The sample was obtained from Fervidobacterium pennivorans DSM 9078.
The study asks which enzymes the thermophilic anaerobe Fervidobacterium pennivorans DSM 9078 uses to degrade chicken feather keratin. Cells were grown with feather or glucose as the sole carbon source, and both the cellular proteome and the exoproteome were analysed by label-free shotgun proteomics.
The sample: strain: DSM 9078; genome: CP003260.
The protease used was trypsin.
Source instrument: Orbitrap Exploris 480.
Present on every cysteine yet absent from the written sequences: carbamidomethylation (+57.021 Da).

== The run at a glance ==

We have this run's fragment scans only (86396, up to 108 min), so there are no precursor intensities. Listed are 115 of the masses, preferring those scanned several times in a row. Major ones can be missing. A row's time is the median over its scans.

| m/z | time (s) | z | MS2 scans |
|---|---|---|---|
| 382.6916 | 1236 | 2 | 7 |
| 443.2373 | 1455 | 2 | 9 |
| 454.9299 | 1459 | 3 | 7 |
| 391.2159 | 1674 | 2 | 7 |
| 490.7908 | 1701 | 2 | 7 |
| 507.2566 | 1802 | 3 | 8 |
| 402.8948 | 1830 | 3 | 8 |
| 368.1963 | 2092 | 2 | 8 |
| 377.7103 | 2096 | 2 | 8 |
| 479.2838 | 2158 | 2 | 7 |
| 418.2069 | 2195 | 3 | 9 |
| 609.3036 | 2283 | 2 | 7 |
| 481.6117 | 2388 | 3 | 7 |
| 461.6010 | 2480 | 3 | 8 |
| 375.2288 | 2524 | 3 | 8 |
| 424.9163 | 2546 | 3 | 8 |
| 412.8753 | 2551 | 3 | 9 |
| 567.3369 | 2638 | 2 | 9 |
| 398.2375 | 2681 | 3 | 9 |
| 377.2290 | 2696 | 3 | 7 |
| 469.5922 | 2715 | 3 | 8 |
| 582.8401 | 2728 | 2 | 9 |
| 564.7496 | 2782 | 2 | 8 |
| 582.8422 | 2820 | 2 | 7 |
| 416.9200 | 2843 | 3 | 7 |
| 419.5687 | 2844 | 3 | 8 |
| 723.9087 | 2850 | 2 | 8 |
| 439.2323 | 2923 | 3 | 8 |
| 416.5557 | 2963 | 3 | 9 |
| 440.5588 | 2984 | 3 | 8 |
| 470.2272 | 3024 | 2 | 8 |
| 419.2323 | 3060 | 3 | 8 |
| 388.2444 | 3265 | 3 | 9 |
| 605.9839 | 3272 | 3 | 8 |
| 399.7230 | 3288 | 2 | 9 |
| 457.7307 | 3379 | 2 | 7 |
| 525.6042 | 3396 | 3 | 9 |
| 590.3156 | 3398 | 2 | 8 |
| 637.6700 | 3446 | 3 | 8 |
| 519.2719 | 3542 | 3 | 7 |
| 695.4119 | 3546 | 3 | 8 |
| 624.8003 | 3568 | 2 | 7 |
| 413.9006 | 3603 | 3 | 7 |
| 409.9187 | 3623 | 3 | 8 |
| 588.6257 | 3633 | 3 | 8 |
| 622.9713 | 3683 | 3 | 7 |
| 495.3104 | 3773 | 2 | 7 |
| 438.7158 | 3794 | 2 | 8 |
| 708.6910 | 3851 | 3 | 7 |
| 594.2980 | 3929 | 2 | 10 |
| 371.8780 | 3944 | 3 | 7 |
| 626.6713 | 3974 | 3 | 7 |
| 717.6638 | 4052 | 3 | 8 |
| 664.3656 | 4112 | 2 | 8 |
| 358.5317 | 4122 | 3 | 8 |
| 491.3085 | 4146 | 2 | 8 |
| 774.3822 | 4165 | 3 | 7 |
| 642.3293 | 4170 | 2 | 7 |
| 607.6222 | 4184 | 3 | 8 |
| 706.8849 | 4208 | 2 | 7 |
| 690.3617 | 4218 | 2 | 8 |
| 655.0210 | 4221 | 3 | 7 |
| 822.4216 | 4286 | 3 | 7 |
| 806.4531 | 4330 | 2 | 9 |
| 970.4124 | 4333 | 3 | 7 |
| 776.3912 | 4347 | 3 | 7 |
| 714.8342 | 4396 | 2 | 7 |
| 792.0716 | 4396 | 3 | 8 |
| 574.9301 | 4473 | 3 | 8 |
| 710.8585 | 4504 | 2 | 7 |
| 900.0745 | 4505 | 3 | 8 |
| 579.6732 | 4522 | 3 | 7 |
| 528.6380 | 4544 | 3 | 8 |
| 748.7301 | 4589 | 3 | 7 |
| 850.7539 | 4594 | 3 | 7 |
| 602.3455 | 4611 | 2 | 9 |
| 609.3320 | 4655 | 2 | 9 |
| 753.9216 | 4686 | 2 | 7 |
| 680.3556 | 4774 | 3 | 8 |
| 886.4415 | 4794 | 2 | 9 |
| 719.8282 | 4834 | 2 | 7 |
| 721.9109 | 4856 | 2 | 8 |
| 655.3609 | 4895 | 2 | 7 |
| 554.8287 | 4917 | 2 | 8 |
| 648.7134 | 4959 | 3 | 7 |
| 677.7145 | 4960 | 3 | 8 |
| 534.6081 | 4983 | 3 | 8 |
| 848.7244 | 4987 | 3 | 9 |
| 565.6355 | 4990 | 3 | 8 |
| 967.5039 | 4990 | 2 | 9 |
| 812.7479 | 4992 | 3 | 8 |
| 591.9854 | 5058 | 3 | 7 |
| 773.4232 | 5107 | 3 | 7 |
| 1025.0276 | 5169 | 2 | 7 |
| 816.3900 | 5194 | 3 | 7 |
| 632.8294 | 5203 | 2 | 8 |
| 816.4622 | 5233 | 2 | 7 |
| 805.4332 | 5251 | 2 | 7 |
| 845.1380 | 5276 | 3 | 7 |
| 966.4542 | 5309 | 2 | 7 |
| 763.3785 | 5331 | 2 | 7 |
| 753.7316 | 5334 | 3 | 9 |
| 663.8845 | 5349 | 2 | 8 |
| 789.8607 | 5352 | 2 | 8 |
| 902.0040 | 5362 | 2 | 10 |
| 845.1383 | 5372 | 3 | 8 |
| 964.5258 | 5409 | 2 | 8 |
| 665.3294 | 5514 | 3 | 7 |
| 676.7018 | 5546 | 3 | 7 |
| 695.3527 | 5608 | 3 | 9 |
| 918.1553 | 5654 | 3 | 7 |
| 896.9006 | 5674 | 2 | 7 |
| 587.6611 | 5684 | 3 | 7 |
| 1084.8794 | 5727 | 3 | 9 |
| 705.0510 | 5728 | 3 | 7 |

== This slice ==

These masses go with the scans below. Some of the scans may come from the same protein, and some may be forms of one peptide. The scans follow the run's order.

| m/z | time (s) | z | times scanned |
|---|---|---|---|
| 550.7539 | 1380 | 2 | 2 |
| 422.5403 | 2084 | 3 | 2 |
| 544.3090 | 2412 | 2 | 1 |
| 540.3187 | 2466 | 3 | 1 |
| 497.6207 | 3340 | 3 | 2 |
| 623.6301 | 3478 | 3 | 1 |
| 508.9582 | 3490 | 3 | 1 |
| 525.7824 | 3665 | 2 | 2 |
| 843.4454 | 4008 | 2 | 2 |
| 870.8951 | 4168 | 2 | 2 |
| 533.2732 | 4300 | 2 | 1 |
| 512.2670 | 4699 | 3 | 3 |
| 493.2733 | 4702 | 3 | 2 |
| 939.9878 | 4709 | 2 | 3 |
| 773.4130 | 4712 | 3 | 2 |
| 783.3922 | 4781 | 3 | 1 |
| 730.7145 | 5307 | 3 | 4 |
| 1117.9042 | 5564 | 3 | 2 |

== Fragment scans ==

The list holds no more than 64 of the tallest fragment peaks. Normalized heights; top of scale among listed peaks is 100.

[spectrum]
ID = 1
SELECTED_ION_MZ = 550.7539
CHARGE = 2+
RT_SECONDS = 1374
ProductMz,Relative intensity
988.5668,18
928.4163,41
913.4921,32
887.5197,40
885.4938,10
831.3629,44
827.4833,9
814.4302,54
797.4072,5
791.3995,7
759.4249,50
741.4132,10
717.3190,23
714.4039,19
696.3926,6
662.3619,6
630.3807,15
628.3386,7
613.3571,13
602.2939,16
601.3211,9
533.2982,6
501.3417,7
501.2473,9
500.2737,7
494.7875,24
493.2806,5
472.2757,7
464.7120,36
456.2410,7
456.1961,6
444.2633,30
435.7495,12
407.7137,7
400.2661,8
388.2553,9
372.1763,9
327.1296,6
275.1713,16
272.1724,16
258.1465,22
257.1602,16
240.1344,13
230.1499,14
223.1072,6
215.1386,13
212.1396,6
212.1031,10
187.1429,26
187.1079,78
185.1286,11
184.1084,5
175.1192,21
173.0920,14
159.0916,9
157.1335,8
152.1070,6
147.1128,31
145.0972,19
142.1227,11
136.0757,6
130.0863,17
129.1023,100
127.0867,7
Suggested sequence: ATPNDTYYR [almost certain]
What each peak is: 136.0757 Y immonium, 145.0972 a2, 173.0920 b2, 175.1192 y1, 327.1296 internal-PND, 456.1961 y7-NH3^2, 464.7120 y7^2, 501.2473 y3, 602.2939 y4, 717.3190 y5, 831.3629 y6, 928.4163 y7

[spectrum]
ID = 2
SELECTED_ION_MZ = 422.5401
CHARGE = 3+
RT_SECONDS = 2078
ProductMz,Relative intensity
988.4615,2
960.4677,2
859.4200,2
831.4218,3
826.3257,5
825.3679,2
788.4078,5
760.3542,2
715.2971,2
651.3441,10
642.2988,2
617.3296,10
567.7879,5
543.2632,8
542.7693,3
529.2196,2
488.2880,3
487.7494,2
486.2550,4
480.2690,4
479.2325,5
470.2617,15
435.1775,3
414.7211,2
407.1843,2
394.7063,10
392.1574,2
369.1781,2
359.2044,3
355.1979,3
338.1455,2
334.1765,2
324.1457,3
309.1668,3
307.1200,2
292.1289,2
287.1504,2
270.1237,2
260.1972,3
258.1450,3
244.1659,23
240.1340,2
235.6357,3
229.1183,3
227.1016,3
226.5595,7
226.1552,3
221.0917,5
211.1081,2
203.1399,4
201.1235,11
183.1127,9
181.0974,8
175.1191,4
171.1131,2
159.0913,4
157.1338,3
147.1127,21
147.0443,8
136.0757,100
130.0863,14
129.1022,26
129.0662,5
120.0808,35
Suggested sequence: YQWHYNNIK [almost certain]
What each peak is: 129.1022 y1-H2O, 130.0863 y1-NH3, 136.0757 Y immonium, 147.1127 y1, 159.0913 W immonium, 260.1972 y2, 292.1289 b2, 324.1457 internal-WH, 392.1574 internal-YNN, 394.7063 y6^2, 479.2325 y7-NH3^2, 487.7494 y7^2, 488.2880 y4, 529.2196 internal-HYNN, 543.2632 y8-NH3^2, 651.3441 y5, 788.4078 y6

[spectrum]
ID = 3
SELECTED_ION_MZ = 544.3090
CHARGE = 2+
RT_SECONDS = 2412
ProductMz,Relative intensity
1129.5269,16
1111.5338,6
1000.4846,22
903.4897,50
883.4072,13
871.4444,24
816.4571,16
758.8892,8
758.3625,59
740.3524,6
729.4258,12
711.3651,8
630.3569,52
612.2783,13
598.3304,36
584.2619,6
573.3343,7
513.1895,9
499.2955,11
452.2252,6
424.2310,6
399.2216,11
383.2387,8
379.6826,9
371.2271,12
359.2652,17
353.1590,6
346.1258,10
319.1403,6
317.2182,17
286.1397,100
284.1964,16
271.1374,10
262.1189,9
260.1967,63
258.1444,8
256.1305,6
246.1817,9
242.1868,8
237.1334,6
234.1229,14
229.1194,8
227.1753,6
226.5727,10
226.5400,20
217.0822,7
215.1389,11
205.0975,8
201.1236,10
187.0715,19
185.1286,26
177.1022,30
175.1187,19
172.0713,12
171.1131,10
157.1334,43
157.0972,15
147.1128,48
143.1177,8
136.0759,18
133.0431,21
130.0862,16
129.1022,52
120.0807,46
Suggested sequence: ALSSVGAEVVR [almost certain]
What each peak is: 157.1334 a2, 175.1187 y1, 185.1286 b2, 573.3343 y5, 630.3569 y6, 729.4258 y7, 816.4571 y8, 903.4897 y9

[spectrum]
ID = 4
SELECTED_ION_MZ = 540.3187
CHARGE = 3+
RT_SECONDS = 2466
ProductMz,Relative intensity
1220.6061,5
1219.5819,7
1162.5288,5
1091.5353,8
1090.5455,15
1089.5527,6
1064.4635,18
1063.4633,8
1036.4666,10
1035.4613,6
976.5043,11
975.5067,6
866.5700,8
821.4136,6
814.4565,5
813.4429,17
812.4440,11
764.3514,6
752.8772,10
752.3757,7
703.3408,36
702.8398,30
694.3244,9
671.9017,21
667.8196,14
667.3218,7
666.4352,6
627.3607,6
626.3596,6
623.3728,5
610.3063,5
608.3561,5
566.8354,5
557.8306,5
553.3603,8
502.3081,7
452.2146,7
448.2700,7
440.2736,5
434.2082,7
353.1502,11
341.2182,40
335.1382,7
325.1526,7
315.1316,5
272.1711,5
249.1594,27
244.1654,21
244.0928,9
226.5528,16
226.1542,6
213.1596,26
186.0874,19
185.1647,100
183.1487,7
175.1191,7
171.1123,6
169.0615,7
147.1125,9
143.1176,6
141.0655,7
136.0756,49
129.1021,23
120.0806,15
Suggested sequence: YLPLEHSLILHRK [almost certain]
What each peak is: 129.1021 y1-H2O, 136.0756 Y immonium, 147.1125 y1, 249.1594 a2, 440.2736 y3, 448.2700 y11^3, 502.3081 y8^2, 553.3603 y4, 557.8306 y9-H2O^2, 566.8354 y9^2, 623.3728 y10^2, 666.4352 y5, 671.9017 y11^2, 866.5700 y7

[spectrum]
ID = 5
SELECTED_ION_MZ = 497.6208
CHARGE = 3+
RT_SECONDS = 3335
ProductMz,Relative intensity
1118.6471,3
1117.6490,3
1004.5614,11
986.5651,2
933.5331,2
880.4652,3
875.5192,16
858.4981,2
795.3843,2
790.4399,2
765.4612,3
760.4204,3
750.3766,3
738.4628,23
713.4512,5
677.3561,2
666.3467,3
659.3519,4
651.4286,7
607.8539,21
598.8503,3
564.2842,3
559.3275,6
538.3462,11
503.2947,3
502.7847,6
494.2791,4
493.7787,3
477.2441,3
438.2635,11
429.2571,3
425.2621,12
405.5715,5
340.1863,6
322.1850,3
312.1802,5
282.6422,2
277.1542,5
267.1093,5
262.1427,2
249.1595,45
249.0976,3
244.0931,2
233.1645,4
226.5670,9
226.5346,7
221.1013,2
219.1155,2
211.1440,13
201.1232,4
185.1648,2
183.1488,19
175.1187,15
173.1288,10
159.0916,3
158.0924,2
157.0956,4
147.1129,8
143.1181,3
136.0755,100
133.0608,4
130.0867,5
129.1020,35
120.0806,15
Relative to scan 4, the neutral mass is about 128.09 Da lighter. Shifted by that mass, divided by the ion's charge: scan 4's y3 to 312.1802 (y2 here), y4 to 425.2621 (y3 here), y5 to 538.3462 (y4 here), y7 to 738.4628 (y6 here), y8^2 to 438.2635 (y7^2 here).
Suggested sequence: YLPLEHSLILHR [almost certain]
What each peak is: 136.0755 Y immonium, 158.0924 y1-NH3, 173.1288 internal-SL-CO, 175.1187 y1, 183.1488 internal-LP-CO, 201.1232 internal-SL, 211.1440 internal-LP, 249.0976 internal-EH-H2O, 249.1595 a2, 267.1093 internal-EH, 277.1542 b2, 312.1802 y2, 340.1863 internal-PLE, 405.5715 y10^3, 425.2621 y3, 429.2571 y7-H2O^2, 438.2635 y7^2, 477.2441 internal-PLEH, 493.7787 y8-H2O^2, 494.2791 y8-H2O^2 13C, 502.7847 y8^2, 538.3462 y4, 559.3275 y9^2, 598.8503 y10-H2O^2, 607.8539 y10^2, 651.4286 y5, 738.4628 y6, 858.4981 y7-NH3, 875.5192 y7, 1004.5614 y8, 1117.6490 y9, 1118.6471 y9 13C

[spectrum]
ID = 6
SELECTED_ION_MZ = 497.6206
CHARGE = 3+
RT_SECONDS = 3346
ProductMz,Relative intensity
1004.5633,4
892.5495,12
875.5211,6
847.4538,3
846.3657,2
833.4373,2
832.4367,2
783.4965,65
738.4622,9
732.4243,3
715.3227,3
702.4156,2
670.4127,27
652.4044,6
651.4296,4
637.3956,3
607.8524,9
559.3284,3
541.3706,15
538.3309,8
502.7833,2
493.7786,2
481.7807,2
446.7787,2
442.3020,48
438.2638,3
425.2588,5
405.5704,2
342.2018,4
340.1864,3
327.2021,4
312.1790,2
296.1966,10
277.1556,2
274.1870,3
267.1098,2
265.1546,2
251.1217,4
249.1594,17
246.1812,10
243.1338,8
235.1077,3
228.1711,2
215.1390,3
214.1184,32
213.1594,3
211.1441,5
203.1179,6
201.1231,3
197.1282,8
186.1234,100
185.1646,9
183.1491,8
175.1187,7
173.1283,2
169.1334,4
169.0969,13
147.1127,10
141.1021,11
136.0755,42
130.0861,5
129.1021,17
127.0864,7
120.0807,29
The same precursor as scan 5 and at about the same time. Recurring here: scan 5's y6, y7, y7^2, y8, y8^2, y9^2, y10^2 and y10^3.
Suggested sequence: YLPLEHSLILHR [almost certain]
What each peak is: 136.0755 Y immonium, 175.1187 y1, 249.1594 a2, 277.1556 b2, 312.1790 y2, 405.5704 y10^3, 425.2588 y3, 438.2638 y7^2, 493.7786 y8-H2O^2, 502.7833 y8^2, 559.3284 y9^2, 607.8524 y10^2, 651.4296 y5, 738.4622 y6, 875.5211 y7, 1004.5633 y8

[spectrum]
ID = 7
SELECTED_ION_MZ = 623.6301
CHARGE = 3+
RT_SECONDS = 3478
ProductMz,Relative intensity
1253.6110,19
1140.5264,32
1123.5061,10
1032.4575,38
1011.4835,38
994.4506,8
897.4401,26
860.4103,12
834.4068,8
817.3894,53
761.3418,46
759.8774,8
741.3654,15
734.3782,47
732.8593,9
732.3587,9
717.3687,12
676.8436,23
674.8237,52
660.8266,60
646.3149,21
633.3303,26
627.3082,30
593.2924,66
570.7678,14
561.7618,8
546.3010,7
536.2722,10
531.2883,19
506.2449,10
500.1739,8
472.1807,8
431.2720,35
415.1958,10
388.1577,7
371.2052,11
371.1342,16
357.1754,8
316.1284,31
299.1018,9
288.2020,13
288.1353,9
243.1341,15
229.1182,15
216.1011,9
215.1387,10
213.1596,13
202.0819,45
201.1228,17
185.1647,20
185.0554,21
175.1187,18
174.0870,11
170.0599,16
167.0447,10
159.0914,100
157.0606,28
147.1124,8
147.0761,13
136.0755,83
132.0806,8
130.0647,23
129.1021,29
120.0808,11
Suggested sequence: SNWEVLENYTSDQRK [almost certain]
What each peak is: 129.1021 y1-H2O, 136.0755 Y immonium, 147.1124 y1, 159.0914 W immonium, 174.0870 a2, 185.0554 b2-NH3, 185.1647 internal-VL-CO, 201.1228 internal-EV-CO, 202.0819 b2, 213.1596 internal-VL, 215.1387 internal-LE-CO, 229.1182 internal-EV, 243.1341 internal-LE, 288.1353 internal-WE-CO, 316.1284 internal-WE, 357.1754 internal-LEN, 371.1342 b3-NH3, 388.1577 b3, 415.1958 internal-WEV, 431.2720 y3, 500.1739 b4-NH3, 506.2449 y8^2, 546.3010 y4, 561.7618 y9-H2O^2, 570.7678 y9^2, 627.3082 y10^2, 633.3303 y5, 676.8436 y11^2, 732.3587 y12-H2O^2, 732.8593 y12-H2O^2 13C, 734.3782 y6, 741.3654 y12^2, 834.4068 y13^2, 897.4401 y7, 994.4506 y8-NH3, 1011.4835 y8, 1123.5061 y9-NH3, 1140.5264 y9, 1253.6110 y10

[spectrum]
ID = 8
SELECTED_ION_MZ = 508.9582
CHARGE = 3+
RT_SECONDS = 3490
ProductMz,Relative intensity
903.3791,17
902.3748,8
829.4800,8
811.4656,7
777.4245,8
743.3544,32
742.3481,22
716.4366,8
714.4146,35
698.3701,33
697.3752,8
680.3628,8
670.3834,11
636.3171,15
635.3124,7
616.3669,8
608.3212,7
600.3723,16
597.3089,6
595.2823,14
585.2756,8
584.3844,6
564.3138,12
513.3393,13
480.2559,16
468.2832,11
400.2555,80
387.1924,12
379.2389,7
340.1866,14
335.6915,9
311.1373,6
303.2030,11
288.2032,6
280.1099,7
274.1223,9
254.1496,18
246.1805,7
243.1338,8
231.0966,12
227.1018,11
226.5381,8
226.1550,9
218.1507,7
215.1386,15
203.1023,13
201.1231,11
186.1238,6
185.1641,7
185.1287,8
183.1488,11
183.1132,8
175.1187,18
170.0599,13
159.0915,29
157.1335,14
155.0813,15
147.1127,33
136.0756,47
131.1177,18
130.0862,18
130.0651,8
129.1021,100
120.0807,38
Suggested sequence: TEKPELLNSLPGVK [almost certain]
What each peak is: 129.1021 y1-H2O, 130.0862 y1-NH3, 147.1127 y1, 203.1023 a2, 231.0966 b2, 246.1805 y2, 254.1496 internal-PGV, 303.2030 y3, 340.1866 internal-PEL, 400.2555 y4, 468.2832 internal-KPEL, 513.3393 y5, 600.3723 y6, 680.3628 b6-H2O, 698.3701 b6, 714.4146 y7

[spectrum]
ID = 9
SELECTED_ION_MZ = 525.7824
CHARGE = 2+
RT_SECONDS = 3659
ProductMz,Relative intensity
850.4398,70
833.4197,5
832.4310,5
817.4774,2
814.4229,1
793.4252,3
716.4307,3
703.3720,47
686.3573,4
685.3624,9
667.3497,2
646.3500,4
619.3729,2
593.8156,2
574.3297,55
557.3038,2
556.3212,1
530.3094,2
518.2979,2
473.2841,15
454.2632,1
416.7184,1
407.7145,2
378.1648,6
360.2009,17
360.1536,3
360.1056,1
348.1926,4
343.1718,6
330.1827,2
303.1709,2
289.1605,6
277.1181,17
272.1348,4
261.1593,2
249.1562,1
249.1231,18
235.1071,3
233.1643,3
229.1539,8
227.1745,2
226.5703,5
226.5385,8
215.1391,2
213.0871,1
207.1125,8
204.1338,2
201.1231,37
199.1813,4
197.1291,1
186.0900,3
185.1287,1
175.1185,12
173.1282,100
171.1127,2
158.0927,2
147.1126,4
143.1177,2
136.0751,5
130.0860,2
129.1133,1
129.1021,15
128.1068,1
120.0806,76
Suggested sequence: SLFETIANR [almost certain]
What each peak is: 120.0806 F immonium, 129.1133 R immonium, 158.0927 y1-NH3, 173.1282 a2, 175.1185 y1, 185.1287 internal-IA, 197.1291 internal-TI-H2O, 201.1231 b2, 215.1391 internal-TI, 233.1643 internal-LF-CO, 249.1231 internal-FE-CO, 261.1593 internal-LF, 272.1348 y2-NH3, 277.1181 internal-FE, 289.1605 y2, 330.1827 b3-H2O, 343.1718 y3-NH3, 348.1926 b3, 360.1536 internal-FET-H2O, 360.2009 y3, 378.1648 internal-FET, 416.7184 y7-H2O^2, 473.2841 y4, 556.3212 y5-H2O, 557.3038 y5-NH3, 574.3297 y5, 685.3624 y6-H2O, 703.3720 y6, 832.4310 y7-H2O, 833.4197 y7-NH3, 850.4398 y7

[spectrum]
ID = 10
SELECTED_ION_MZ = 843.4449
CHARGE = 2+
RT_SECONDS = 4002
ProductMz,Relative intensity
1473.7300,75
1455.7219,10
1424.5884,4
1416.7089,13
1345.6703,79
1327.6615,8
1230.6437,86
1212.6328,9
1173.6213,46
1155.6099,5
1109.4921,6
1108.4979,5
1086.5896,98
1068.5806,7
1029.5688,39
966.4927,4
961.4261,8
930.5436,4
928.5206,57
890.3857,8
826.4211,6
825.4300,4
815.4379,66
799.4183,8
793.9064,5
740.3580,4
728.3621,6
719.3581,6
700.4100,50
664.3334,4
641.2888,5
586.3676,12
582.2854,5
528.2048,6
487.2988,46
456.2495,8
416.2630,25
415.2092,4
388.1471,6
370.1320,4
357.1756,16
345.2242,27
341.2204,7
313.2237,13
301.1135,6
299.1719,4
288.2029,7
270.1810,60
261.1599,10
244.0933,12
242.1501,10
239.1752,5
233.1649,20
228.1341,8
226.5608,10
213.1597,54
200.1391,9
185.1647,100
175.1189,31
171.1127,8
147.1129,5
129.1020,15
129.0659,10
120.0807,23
Suggested sequence: VLGADGSGTLDNVAAGIR [almost certain]
What each peak is: 129.0659 internal-GA, 171.1127 internal-LG, 175.1189 y1, 185.1647 a2, 213.1597 b2, 242.1501 internal-LGA, 244.0933 internal-GAD, 270.1810 b3, 288.2029 y2, 299.1719 internal-VAAG, 301.1135 internal-GADG, 313.2237 a4, 341.2204 b4, 345.2242 y3, 357.1756 internal-LGAD, 416.2630 y4, 456.2495 b5, 487.2988 y5, 582.2854 b7-H2O, 586.3676 y6, 664.3334 y14-H2O^2, 700.4100 y7, 728.3621 y16-H2O^2, 740.3580 b9-H2O, 793.9064 y17^2, 815.4379 y8, 928.5206 y9, 1029.5688 y10, 1068.5806 y11-H2O, 1086.5896 y11, 1155.6099 y12-H2O, 1173.6213 y12, 1212.6328 y13-H2O, 1230.6437 y13, 1327.6615 y14-H2O, 1345.6703 y14, 1416.7089 y15, 1455.7219 y16-H2O, 1473.7300 y16

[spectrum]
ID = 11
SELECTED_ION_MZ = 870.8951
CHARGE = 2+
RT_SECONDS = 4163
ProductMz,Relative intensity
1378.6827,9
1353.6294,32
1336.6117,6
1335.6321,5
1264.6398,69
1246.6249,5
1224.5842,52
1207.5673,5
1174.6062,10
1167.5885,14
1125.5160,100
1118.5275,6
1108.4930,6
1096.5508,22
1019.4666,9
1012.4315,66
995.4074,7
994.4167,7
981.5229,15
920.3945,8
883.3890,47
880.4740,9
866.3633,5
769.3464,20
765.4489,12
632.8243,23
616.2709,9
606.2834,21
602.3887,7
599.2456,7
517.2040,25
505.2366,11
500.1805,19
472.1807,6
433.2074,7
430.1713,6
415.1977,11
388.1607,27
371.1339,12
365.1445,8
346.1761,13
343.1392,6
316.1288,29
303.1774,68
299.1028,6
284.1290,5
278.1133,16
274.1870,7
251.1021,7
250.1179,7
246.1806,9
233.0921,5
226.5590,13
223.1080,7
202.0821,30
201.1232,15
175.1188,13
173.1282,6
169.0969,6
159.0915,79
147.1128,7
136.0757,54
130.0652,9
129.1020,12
Against scan 7, this peptide measures about 128.09 Da lighter. The peaks in common include scan 7's b2 and b3. Shifted by that mass: scan 7's y3 to 303.1774 (y2 here), y5 to 505.2366 (y4 here), y6 to 606.2834 (y5 here), y7 to 769.3464 (y6 here), y8 to 883.3890 (y7 here).
Suggested sequence: SNWEVLENYTSDQR [almost certain]
What each peak is: 136.0757 Y immonium, 159.0915 W immonium, 175.1188 y1, 202.0821 b2, 250.1179 internal-NY-CO, 278.1133 internal-NY, 303.1774 y2, 316.1288 internal-WE, 371.1339 b3-NH3, 388.1607 b3, 415.1977 internal-WEV, 430.1713 internal-NWE, 500.1805 b4-NH3, 505.2366 y4, 517.2040 b4, 599.2456 b5-NH3, 606.2834 y5, 616.2709 b5, 769.3464 y6, 866.3633 y7-NH3, 883.3890 y7, 994.4167 y8-H2O, 995.4074 y8-NH3, 1012.4315 y8, 1108.4930 y9-NH3, 1125.5160 y9, 1207.5673 y10-NH3, 1224.5842 y10, 1336.6117 y11-NH3, 1353.6294 y11

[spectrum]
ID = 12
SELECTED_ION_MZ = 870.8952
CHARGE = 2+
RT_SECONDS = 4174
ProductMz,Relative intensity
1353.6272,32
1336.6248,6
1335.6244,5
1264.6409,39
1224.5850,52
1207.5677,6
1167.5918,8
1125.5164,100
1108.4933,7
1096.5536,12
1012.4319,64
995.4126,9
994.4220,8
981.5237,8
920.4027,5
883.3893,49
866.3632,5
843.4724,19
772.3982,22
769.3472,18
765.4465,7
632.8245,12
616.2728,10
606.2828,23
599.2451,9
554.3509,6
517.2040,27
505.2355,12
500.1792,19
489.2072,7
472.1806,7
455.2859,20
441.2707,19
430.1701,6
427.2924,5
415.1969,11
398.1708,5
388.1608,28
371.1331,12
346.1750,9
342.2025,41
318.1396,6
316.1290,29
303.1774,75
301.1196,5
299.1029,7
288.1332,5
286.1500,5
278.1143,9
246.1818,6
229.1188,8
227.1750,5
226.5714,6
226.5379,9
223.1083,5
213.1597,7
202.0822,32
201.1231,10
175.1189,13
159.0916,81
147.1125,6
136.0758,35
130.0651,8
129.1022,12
The same precursor as scan 11 and at about the same time. Recurring here: that scan's y4, y5, y6, y7, y8, y9, y10 and y11.
Suggested sequence: SNWEVLENYTSDQR [almost certain]
What each peak is: 136.0758 Y immonium, 159.0916 W immonium, 175.1189 y1, 201.1231 internal-EV-CO, 202.0822 b2, 213.1597 internal-VL, 229.1188 internal-EV, 278.1143 internal-NY, 286.1500 y2-NH3, 288.1332 internal-WE-CO, 303.1774 y2, 316.1290 internal-WE, 342.2025 internal-EVL, 371.1331 b3-NH3, 388.1608 b3, 415.1969 internal-WEV, 430.1701 internal-NWE, 489.2072 a4, 500.1792 b4-NH3, 505.2355 y4, 517.2040 b4, 599.2451 b5-NH3, 606.2828 y5, 616.2728 b5, 769.3472 y6, 866.3632 y7-NH3, 883.3893 y7, 994.4220 y8-H2O, 995.4126 y8-NH3, 1012.4319 y8, 1108.4933 y9-NH3, 1125.5164 y9, 1207.5677 y10-NH3, 1224.5850 y10, 1335.6244 y11-H2O, 1336.6248 y11-H2O 13C, 1353.6272 y11

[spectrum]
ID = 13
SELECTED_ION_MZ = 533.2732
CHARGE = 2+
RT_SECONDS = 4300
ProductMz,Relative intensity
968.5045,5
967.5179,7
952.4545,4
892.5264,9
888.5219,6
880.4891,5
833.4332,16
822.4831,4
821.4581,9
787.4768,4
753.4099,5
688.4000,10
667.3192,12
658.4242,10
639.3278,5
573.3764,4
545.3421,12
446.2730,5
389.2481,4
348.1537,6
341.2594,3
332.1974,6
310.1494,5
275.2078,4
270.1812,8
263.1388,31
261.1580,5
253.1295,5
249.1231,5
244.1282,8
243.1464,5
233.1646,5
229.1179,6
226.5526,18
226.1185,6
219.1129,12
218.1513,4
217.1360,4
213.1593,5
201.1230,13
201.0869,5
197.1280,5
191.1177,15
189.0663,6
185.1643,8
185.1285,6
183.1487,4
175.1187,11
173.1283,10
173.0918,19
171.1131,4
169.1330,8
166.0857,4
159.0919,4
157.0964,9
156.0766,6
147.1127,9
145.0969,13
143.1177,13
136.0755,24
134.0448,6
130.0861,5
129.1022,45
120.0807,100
Suggested sequence: LMDRFLGVD [less likely]
What each peak is: 120.0807 F immonium, 134.0448 y1, 217.1360 a2, 270.1812 internal-LGV, 833.4332 b7, 952.4545 y8

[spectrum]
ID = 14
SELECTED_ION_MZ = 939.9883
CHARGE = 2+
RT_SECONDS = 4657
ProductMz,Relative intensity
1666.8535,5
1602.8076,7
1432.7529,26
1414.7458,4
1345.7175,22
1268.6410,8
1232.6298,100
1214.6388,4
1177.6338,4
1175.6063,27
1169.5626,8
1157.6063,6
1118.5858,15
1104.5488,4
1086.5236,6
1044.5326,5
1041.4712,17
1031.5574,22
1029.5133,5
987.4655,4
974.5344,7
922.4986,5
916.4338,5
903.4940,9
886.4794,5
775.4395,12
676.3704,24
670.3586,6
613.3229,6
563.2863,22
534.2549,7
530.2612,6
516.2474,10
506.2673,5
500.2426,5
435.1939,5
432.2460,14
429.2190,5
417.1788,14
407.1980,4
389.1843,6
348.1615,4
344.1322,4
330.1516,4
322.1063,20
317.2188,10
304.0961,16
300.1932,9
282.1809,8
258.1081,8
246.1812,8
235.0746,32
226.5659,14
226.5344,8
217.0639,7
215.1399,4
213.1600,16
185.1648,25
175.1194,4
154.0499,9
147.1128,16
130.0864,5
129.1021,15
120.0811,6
Suggested sequence: IVSM(ox)SLGGSGAQVLMDAVK [almost certain]
What each peak is: 129.1021 y1-H2O, 130.0864 y1-NH3, 147.1128 y1, 185.1648 a2, 213.1600 b2, 217.0639 internal-SM(ox)-H2O, 235.0746 internal-SM(ox), 246.1812 y2, 282.1809 b3-H2O, 300.1932 b3, 304.0961 internal-SM(ox)S-H2O, 317.2188 y3, 322.1063 internal-SM(ox)S, 348.1615 internal-M(ox)SL, 417.1788 internal-MDAV, 429.2190 b4-H2O, 432.2460 y4, 435.1939 internal-SM(ox)SL, 506.2673 a5, 516.2474 b5-H2O, 534.2549 b5, 563.2863 y5, 676.3704 y6, 775.4395 y7, 886.4794 y8-NH3, 903.4940 y8, 974.5344 y9, 1031.5574 y10, 1086.5236 b12-H2O, 1118.5858 y11, 1157.6063 y12-H2O, 1175.6063 y12, 1232.6298 y13, 1345.7175 y14, 1414.7458 y15-H2O, 1432.7529 y15, 1602.8076 y17-CH4SO

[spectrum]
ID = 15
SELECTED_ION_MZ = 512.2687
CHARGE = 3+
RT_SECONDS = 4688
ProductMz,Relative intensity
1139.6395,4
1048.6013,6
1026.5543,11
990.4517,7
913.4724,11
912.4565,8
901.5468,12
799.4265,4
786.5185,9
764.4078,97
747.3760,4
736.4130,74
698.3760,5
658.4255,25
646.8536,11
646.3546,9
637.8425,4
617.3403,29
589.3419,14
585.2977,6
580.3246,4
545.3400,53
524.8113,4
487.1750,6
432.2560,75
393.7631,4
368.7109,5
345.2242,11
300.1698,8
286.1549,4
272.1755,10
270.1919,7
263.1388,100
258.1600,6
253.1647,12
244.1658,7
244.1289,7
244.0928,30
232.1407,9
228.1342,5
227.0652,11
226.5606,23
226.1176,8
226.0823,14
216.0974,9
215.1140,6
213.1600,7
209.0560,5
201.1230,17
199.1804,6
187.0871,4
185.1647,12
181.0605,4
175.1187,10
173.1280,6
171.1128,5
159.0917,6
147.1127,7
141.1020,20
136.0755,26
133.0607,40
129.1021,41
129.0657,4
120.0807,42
Suggested sequence: DQNEFDKIISLGR [more likely than not] / DQNEFDKIISIGR [less likely]
The sequence fits with Ile and with Leu.
What each peak is for the first candidate: 120.0807 F immonium, 175.1187 y1, 215.1140 y2-NH3, 216.0974 a2, 226.0823 b2-H2O, 227.0652 b2-NH3, 232.1407 y2, 244.0928 b2, 345.2242 y3, 393.7631 y7^2, 432.2560 y4, 487.1750 b4, 524.8113 y9^2, 545.3400 y5, 580.3246 y10-H2O^2, 637.8425 y11-NH3^2, 646.3546 y11^2, 646.8536 y11^2 13C, 658.4255 y6, 786.5185 y7, 901.5468 y8, 990.4517 b8

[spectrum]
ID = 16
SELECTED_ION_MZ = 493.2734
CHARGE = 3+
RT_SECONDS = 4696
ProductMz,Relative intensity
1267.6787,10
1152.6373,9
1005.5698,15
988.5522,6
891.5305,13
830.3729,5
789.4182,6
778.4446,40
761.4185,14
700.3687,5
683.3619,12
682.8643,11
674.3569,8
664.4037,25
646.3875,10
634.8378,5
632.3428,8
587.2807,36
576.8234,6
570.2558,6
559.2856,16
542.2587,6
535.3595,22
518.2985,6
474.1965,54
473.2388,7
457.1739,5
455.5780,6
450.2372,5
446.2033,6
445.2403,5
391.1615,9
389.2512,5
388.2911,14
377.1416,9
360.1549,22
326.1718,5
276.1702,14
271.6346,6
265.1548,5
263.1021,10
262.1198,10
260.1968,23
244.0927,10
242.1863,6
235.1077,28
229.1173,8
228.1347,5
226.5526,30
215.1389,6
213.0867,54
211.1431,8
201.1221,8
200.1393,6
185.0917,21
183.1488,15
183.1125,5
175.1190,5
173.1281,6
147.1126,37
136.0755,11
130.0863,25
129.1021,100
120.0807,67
Suggested sequence: LPDFNINEFKIK [almost certain]
What each peak is: 120.0807 F immonium, 129.1021 y1-H2O, 130.0863 y1-NH3, 147.1126 y1, 183.1488 a2, 185.0917 internal-PD-CO, 200.1393 internal-NI-CO, 211.1431 b2, 213.0867 internal-PD, 228.1347 internal-NI, 235.1077 internal-DF-CO, 242.1863 y2-H2O, 244.0927 internal-NE, 260.1968 y2, 262.1198 internal-FN, 263.1021 internal-DF, 276.1702 internal-FK, 326.1718 b3, 360.1549 internal-PDF, 388.2911 y3, 389.2512 internal-FKI, 391.1615 internal-NEF, 445.2403 a4, 455.5780 y11^3, 473.2388 b4, 474.1965 internal-PDFN, 518.2985 internal-EFKI, 535.3595 y4, 559.2856 a5, 570.2558 b5-NH3, 576.8234 y9^2, 587.2807 b5, 646.3875 y5-H2O, 664.4037 y5, 674.3569 y11-NH3^2, 682.8643 y11^2, 683.3619 y11^2 13C, 700.3687 b6, 761.4185 y6-NH3, 778.4446 y6, 891.5305 y7, 988.5522 y8-NH3, 1005.5698 y8, 1152.6373 y9, 1267.6787 y10

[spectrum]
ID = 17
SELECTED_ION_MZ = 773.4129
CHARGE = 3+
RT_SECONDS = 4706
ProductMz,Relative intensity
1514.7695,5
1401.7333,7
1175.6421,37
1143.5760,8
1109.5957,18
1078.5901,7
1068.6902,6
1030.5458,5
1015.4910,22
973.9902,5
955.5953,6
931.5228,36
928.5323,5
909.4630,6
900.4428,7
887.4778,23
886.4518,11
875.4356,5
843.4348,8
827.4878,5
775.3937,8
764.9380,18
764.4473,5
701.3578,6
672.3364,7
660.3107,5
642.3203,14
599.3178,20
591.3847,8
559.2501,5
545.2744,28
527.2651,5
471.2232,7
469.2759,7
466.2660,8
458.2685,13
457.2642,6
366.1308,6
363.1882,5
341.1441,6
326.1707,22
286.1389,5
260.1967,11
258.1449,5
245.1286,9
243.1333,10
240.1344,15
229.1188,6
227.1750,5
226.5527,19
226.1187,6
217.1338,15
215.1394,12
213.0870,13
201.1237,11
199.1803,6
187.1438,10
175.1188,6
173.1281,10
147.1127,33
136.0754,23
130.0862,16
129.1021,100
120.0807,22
Suggested sequence: KGVEMPPFEKPFPQDAFLIK [almost certain]
What each peak is: 120.0807 F immonium, 129.1021 y1-H2O, 130.0862 y1-NH3, 147.1127 y1, 187.1438 y3^2, 260.1967 y2, 286.1389 internal-GVE, 341.1441 internal-PQD, 457.2642 y8-H2O^2, 466.2660 y8^2, 471.2232 internal-PPFE, 527.2651 b5-H2O, 545.2744 b5, 559.2501 internal-PQDAF, 591.3847 y5, 599.3178 internal-PPFEK, 642.3203 b6, 672.3364 internal-PQDAFL, 886.4518 b8, 887.4778 y15^2, 931.5228 y8, 1015.4910 b9, 1078.5901 y9, 1143.5760 b10, 1175.6421 y10

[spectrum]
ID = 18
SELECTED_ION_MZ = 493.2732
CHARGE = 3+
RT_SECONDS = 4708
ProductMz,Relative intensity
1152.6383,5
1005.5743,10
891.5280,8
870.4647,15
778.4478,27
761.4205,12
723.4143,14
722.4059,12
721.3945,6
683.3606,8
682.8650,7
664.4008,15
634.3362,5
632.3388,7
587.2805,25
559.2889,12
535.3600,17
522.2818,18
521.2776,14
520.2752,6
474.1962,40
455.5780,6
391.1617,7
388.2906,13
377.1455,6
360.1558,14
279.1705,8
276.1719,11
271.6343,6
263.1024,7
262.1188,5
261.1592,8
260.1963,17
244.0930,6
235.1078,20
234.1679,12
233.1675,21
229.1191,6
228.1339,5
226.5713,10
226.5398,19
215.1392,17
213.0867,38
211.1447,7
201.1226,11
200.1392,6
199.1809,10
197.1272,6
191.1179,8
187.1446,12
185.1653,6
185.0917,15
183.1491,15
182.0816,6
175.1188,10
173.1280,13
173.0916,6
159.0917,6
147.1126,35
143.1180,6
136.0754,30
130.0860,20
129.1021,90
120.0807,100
The same precursor as scan 16 and at about the same time. Recurring here: that scan's y4, y5, y6, y7, y8, y9, y11^2 and y11^3.
Suggested sequence: LPDFNINEFKIK [almost certain]
What each peak is: 120.0807 F immonium, 129.1021 y1-H2O, 130.0860 y1-NH3, 147.1126 y1, 183.1491 a2, 211.1447 b2, 260.1963 y2, 360.1558 internal-PDF, 377.1455 internal-DFN, 388.2906 y3, 391.1617 internal-NEF, 455.5780 y11^3, 474.1962 internal-PDFN, 535.3600 y4, 559.2889 a5, 587.2805 b5, 634.3362 y10^2, 664.4008 y5, 682.8650 y11^2, 683.3606 y11^2 13C, 761.4205 y6-NH3, 778.4478 y6, 891.5280 y7, 1005.5743 y8, 1152.6383 y9

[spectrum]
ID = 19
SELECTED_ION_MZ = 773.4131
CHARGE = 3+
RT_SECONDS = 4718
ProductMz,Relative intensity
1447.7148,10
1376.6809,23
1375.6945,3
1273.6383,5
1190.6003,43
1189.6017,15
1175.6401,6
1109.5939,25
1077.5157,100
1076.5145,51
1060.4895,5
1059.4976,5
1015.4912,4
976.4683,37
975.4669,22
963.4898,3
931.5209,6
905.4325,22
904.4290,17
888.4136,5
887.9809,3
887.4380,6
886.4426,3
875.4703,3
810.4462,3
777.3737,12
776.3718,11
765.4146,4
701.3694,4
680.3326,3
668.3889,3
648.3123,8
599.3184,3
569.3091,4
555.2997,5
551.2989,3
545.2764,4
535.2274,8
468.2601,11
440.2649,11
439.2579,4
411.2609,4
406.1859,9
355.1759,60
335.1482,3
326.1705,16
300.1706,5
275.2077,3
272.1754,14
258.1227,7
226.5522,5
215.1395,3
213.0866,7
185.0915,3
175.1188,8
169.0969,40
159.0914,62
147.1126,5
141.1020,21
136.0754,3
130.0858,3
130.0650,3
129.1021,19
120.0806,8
Same precursor as scan 17 and at about the same time. Shared peaks include that scan's b5, b8, b9, y1, y8 and y10.
Suggested sequence: KGVEMPPFEKPFPQDAFLIK [highly likely]
What each peak is: 120.0806 F immonium, 129.1021 y1-H2O, 130.0858 y1-NH3, 147.1126 y1, 169.0969 b2-NH3, 545.2764 b5, 886.4426 b8, 931.5209 y8, 1015.4912 b9, 1175.6401 y10

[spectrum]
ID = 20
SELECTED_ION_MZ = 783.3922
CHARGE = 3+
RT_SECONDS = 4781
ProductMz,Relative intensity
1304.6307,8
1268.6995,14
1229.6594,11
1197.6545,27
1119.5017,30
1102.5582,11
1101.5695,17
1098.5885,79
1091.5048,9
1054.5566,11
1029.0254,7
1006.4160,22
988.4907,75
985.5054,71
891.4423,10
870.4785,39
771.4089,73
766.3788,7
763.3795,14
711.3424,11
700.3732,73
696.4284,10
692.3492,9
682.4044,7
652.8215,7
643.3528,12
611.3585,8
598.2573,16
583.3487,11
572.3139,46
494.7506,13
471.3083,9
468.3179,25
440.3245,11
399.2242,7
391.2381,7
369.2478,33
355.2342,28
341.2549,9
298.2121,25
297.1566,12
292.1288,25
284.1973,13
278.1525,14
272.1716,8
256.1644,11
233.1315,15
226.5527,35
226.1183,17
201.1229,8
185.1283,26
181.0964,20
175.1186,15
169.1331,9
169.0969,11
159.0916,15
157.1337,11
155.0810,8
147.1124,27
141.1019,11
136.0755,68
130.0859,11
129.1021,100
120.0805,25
Compared with scan 2, this peptide measures about 1082.56 Da heavier. Shared peaks include that scan's b2 and y1. Shifted by that mass, divided by the ion's charge: that scan's y7^2 to 1029.0254 (y16^2 here).
Suggested sequence: YQWHYNNIKLPQAWDIMK [almost certain]
What each peak is: 129.1021 y1-H2O, 130.0859 y1-NH3, 136.0755 Y immonium, 147.1124 y1, 159.0916 W immonium, 278.1525 y2, 292.1288 b2, 297.1566 internal-PQA, 391.2381 y3, 494.7506 y8^2, 598.2573 internal-PQAWD, 692.3492 y5, 711.3424 internal-PQAWDI, 763.3795 y6, 891.4423 y7, 988.4907 y8, 1006.4160 b7, 1029.0254 y16^2, 1091.5048 a8, 1101.5695 y9, 1119.5017 b8, 1229.6594 y10
Probable co-eluting peptide: LALAVLDVAGAPAQTR, charge 2, m/z 783.45; its peaks: 175.1186 y1, 185.1283 b2, 298.2121 b3, 369.2478 b4, 468.3179 b5, 572.3139 y5, 643.3528 y6, 696.4284 b7, 700.3732 y7, 771.4089 y8, 870.4785 y9, 985.5054 y10, 1098.5885 y11, 1197.6545 y12, 1268.6995 y13

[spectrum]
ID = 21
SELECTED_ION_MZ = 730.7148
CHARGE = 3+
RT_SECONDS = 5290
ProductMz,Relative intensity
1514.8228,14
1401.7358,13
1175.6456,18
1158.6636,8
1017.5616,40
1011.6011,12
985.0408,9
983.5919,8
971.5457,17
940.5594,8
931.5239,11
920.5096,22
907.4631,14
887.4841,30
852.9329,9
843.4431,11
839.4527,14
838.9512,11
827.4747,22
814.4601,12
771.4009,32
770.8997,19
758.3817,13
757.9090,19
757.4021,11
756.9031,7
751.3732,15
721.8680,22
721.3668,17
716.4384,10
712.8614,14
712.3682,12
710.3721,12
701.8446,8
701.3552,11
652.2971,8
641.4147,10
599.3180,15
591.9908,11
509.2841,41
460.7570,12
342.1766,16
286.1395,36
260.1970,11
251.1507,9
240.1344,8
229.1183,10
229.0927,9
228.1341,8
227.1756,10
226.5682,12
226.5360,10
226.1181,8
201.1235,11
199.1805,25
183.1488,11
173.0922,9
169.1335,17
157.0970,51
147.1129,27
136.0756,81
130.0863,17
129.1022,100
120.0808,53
Against scan 17, the neutral mass is about 128.09 Da lighter. Recurring here: that scan's y1, y2, y8, y10 and y15^2.
Suggested sequence: GVEMPPFEKPFPQDAFLIK [highly likely]
What each peak is: 120.0808 F immonium, 129.1022 a2, 130.0863 y1-NH3, 147.1129 y1, 157.0970 b2, 260.1970 y2, 286.1395 b3, 599.3180 internal-PPFEK, 838.9512 y14^2, 839.4527 y14^2 13C, 887.4841 y15^2, 931.5239 y8, 1175.6456 y10

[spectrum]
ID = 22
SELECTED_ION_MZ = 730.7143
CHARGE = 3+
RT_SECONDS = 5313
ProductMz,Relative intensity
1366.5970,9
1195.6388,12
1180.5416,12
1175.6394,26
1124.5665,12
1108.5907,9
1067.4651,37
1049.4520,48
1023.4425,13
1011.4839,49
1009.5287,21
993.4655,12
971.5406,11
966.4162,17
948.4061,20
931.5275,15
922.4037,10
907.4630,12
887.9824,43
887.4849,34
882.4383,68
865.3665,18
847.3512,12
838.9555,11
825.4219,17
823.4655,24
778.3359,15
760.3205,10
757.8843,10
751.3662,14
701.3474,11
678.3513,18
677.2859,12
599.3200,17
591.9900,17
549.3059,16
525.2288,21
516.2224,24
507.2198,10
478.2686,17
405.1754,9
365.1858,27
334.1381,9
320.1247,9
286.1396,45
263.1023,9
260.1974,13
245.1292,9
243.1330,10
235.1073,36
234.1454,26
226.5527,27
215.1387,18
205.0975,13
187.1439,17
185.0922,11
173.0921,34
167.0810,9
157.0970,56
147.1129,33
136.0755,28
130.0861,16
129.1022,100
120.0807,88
The same precursor as scan 21 and at about the same time. The peaks in common include that scan's b2, b3, y1, y2, y8, y10, y14^2 and y15^2.
Suggested sequence: GVEMPPFEKPFPQDAFLIK [almost certain]
What each peak is: 120.0807 F immonium, 129.1022 a2, 130.0861 y1-NH3, 147.1129 y1, 157.0970 b2, 187.1439 y3^2, 260.1974 y2, 286.1396 b3, 334.1381 internal-DAF, 599.3200 internal-PPFEK, 838.9555 y14^2, 887.4849 y15^2, 887.9824 y15^2 13C, 931.5275 y8, 1175.6394 y10
Probable co-eluting peptide: EFREDTSTTLEGFEALMSK, charge 3, m/z 731.01; its peaks: 234.1454 y2, 365.1858 y3, 478.2686 y4, 549.3059 y5, 677.2859 b5, 678.3513 y6, 778.3359 b6, 825.4219 y7, 865.3665 b7, 882.4383 y8, 966.4162 b8, 1011.4839 y9, 1067.4651 b9, 1124.5665 y10, 1180.5416 b10

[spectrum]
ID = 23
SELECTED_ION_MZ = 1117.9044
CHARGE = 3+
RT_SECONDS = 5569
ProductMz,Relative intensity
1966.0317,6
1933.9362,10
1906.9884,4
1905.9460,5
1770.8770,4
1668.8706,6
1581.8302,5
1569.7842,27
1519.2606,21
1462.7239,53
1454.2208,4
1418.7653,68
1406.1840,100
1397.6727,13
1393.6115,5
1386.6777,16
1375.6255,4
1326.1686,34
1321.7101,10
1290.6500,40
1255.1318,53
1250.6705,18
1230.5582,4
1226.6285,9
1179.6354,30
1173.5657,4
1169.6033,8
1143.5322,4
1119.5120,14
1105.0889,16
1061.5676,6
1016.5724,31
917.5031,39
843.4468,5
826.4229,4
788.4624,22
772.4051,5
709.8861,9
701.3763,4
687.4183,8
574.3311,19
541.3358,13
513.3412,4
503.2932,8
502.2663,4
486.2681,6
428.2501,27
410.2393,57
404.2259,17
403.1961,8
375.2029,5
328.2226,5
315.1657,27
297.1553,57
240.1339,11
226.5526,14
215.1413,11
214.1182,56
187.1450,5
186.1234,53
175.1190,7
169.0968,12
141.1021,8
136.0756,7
Suggested sequence: NVTLICAAGNESRPSLSYPAAYVETIAVGATR [almost certain]
What each peak is: 136.0756 Y immonium, 141.1021 internal-PA-CO, 169.0968 internal-PA, 175.1190 y1, 186.1234 a2, 214.1182 b2, 240.1339 internal-PAA, 297.1553 b3-H2O, 315.1657 b3, 328.2226 internal-TLI, 403.1961 internal-YPAA, 404.2259 y4, 410.2393 b4-H2O, 428.2501 b4, 486.2681 y5-NH3, 502.2663 internal-PAAYV, 503.2932 y5, 513.3412 a5, 541.3358 b5, 574.3311 y6, 687.4183 y7, 701.3763 b6, 709.8861 y14^2, 772.4051 b7, 788.4624 y8, 826.4229 b8-NH3, 843.4468 b8, 917.5031 y9, 1016.5724 y10, 1061.5676 y20^2, 1105.0889 y21^2, 1143.5322 b11, 1169.6033 y22^2, 1179.6354 y11, 1226.6285 y23^2, 1230.5582 b12, 1250.6705 y12, 1255.1318 y24^2, 1290.6500 y25^2, 1321.7101 y13, 1326.1686 y26^2, 1386.6777 b13, 1397.6727 y27-NH3^2, 1406.1840 y27^2, 1418.7653 y14, 1454.2208 y28-NH3^2, 1462.7239 y28^2, 1519.2606 y29^2, 1569.7842 y30^2, 1581.8302 y15, 1668.8706 y16, 1770.8770 b17, 1905.9460 a18, 1933.9362 b18, 1966.0317 y19

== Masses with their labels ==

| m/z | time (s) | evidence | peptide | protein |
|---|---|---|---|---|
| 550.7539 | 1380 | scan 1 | ATPNDTYYR | Subtilisin-like serine protease (H9UCM0) |
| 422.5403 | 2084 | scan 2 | YQWHYNNIK | Subtilisin-like serine protease (H9UCM0) |
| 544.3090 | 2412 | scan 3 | ALSSVGAEVVR | Subtilisin-like serine protease (H9UCM0) |
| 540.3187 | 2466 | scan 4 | YLPLEHSLILHRK | SagB-type dehydrogenase domain protein (H9UCZ4) |
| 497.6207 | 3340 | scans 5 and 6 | YLPLEHSLILHR | SagB-type dehydrogenase domain protein (H9UCZ4) |
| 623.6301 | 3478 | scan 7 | SNWEVLENYTSDQRK | SagB-type dehydrogenase domain protein (H9UCZ4) |
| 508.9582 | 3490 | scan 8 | TEKPELLNSLPGVK | Subtilisin-like serine protease (H9UCM0) |
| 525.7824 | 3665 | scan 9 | SLFETIANR | SagB-type dehydrogenase domain protein (H9UCZ4) |
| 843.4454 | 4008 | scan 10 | VLGADGSGTLDNVAAGIR | Subtilisin-like serine protease (H9UCM0) |
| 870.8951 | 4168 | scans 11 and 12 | SNWEVLENYTSDQR | SagB-type dehydrogenase domain protein (H9UCZ4) |
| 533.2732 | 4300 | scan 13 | LMDRFLGVD (only a guess) | SagB-type dehydrogenase domain protein (H9UCZ4), if the peptide is right |
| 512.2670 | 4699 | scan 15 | DQNEFDKIISLGR (I or L uncertain) | SagB-type dehydrogenase domain protein (H9UCZ4) |
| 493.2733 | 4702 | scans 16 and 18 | LPDFNINEFKIK | SagB-type dehydrogenase domain protein (H9UCZ4) |
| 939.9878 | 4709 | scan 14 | IVSM(ox)SLGGSGAQVLMDAVK | Subtilisin-like serine protease (H9UCM0) |
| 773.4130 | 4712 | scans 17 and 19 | KGVEMPPFEKPFPQDAFLIK | SagB-type dehydrogenase domain protein (H9UCZ4) |
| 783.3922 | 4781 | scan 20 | YQWHYNNIKLPQAWDIMK | Subtilisin-like serine protease (H9UCM0) |
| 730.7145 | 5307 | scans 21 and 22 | GVEMPPFEKPFPQDAFLIK | SagB-type dehydrogenase domain protein (H9UCZ4) |
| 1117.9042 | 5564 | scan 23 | NVTLICAAGNESRPSLSYPAAYVETIAVGATR | Subtilisin-like serine protease (H9UCM0) |

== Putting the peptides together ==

- Scans 1, 2, 3, 8, 10, 14, 20 and 23: 8 peptides of Subtilisin-like serine protease (Ferpe_1165, H9UCM0). These scans cover residues 69-79, 93-106, 118-144, 225-242, 251-269 and 275-306 of its 439 residues.
- Scans 4, 5, 6, 7, 9, 11, 12, 15, 16, 17, 18, 19, 21 and 22: 9 peptides of SagB-type dehydrogenase domain protein (Ferpe_1310, H9UCZ4). These scans cover residues 7-19, 24-78 and 144-156 of its 260 residues. Scan 13 may belong here too.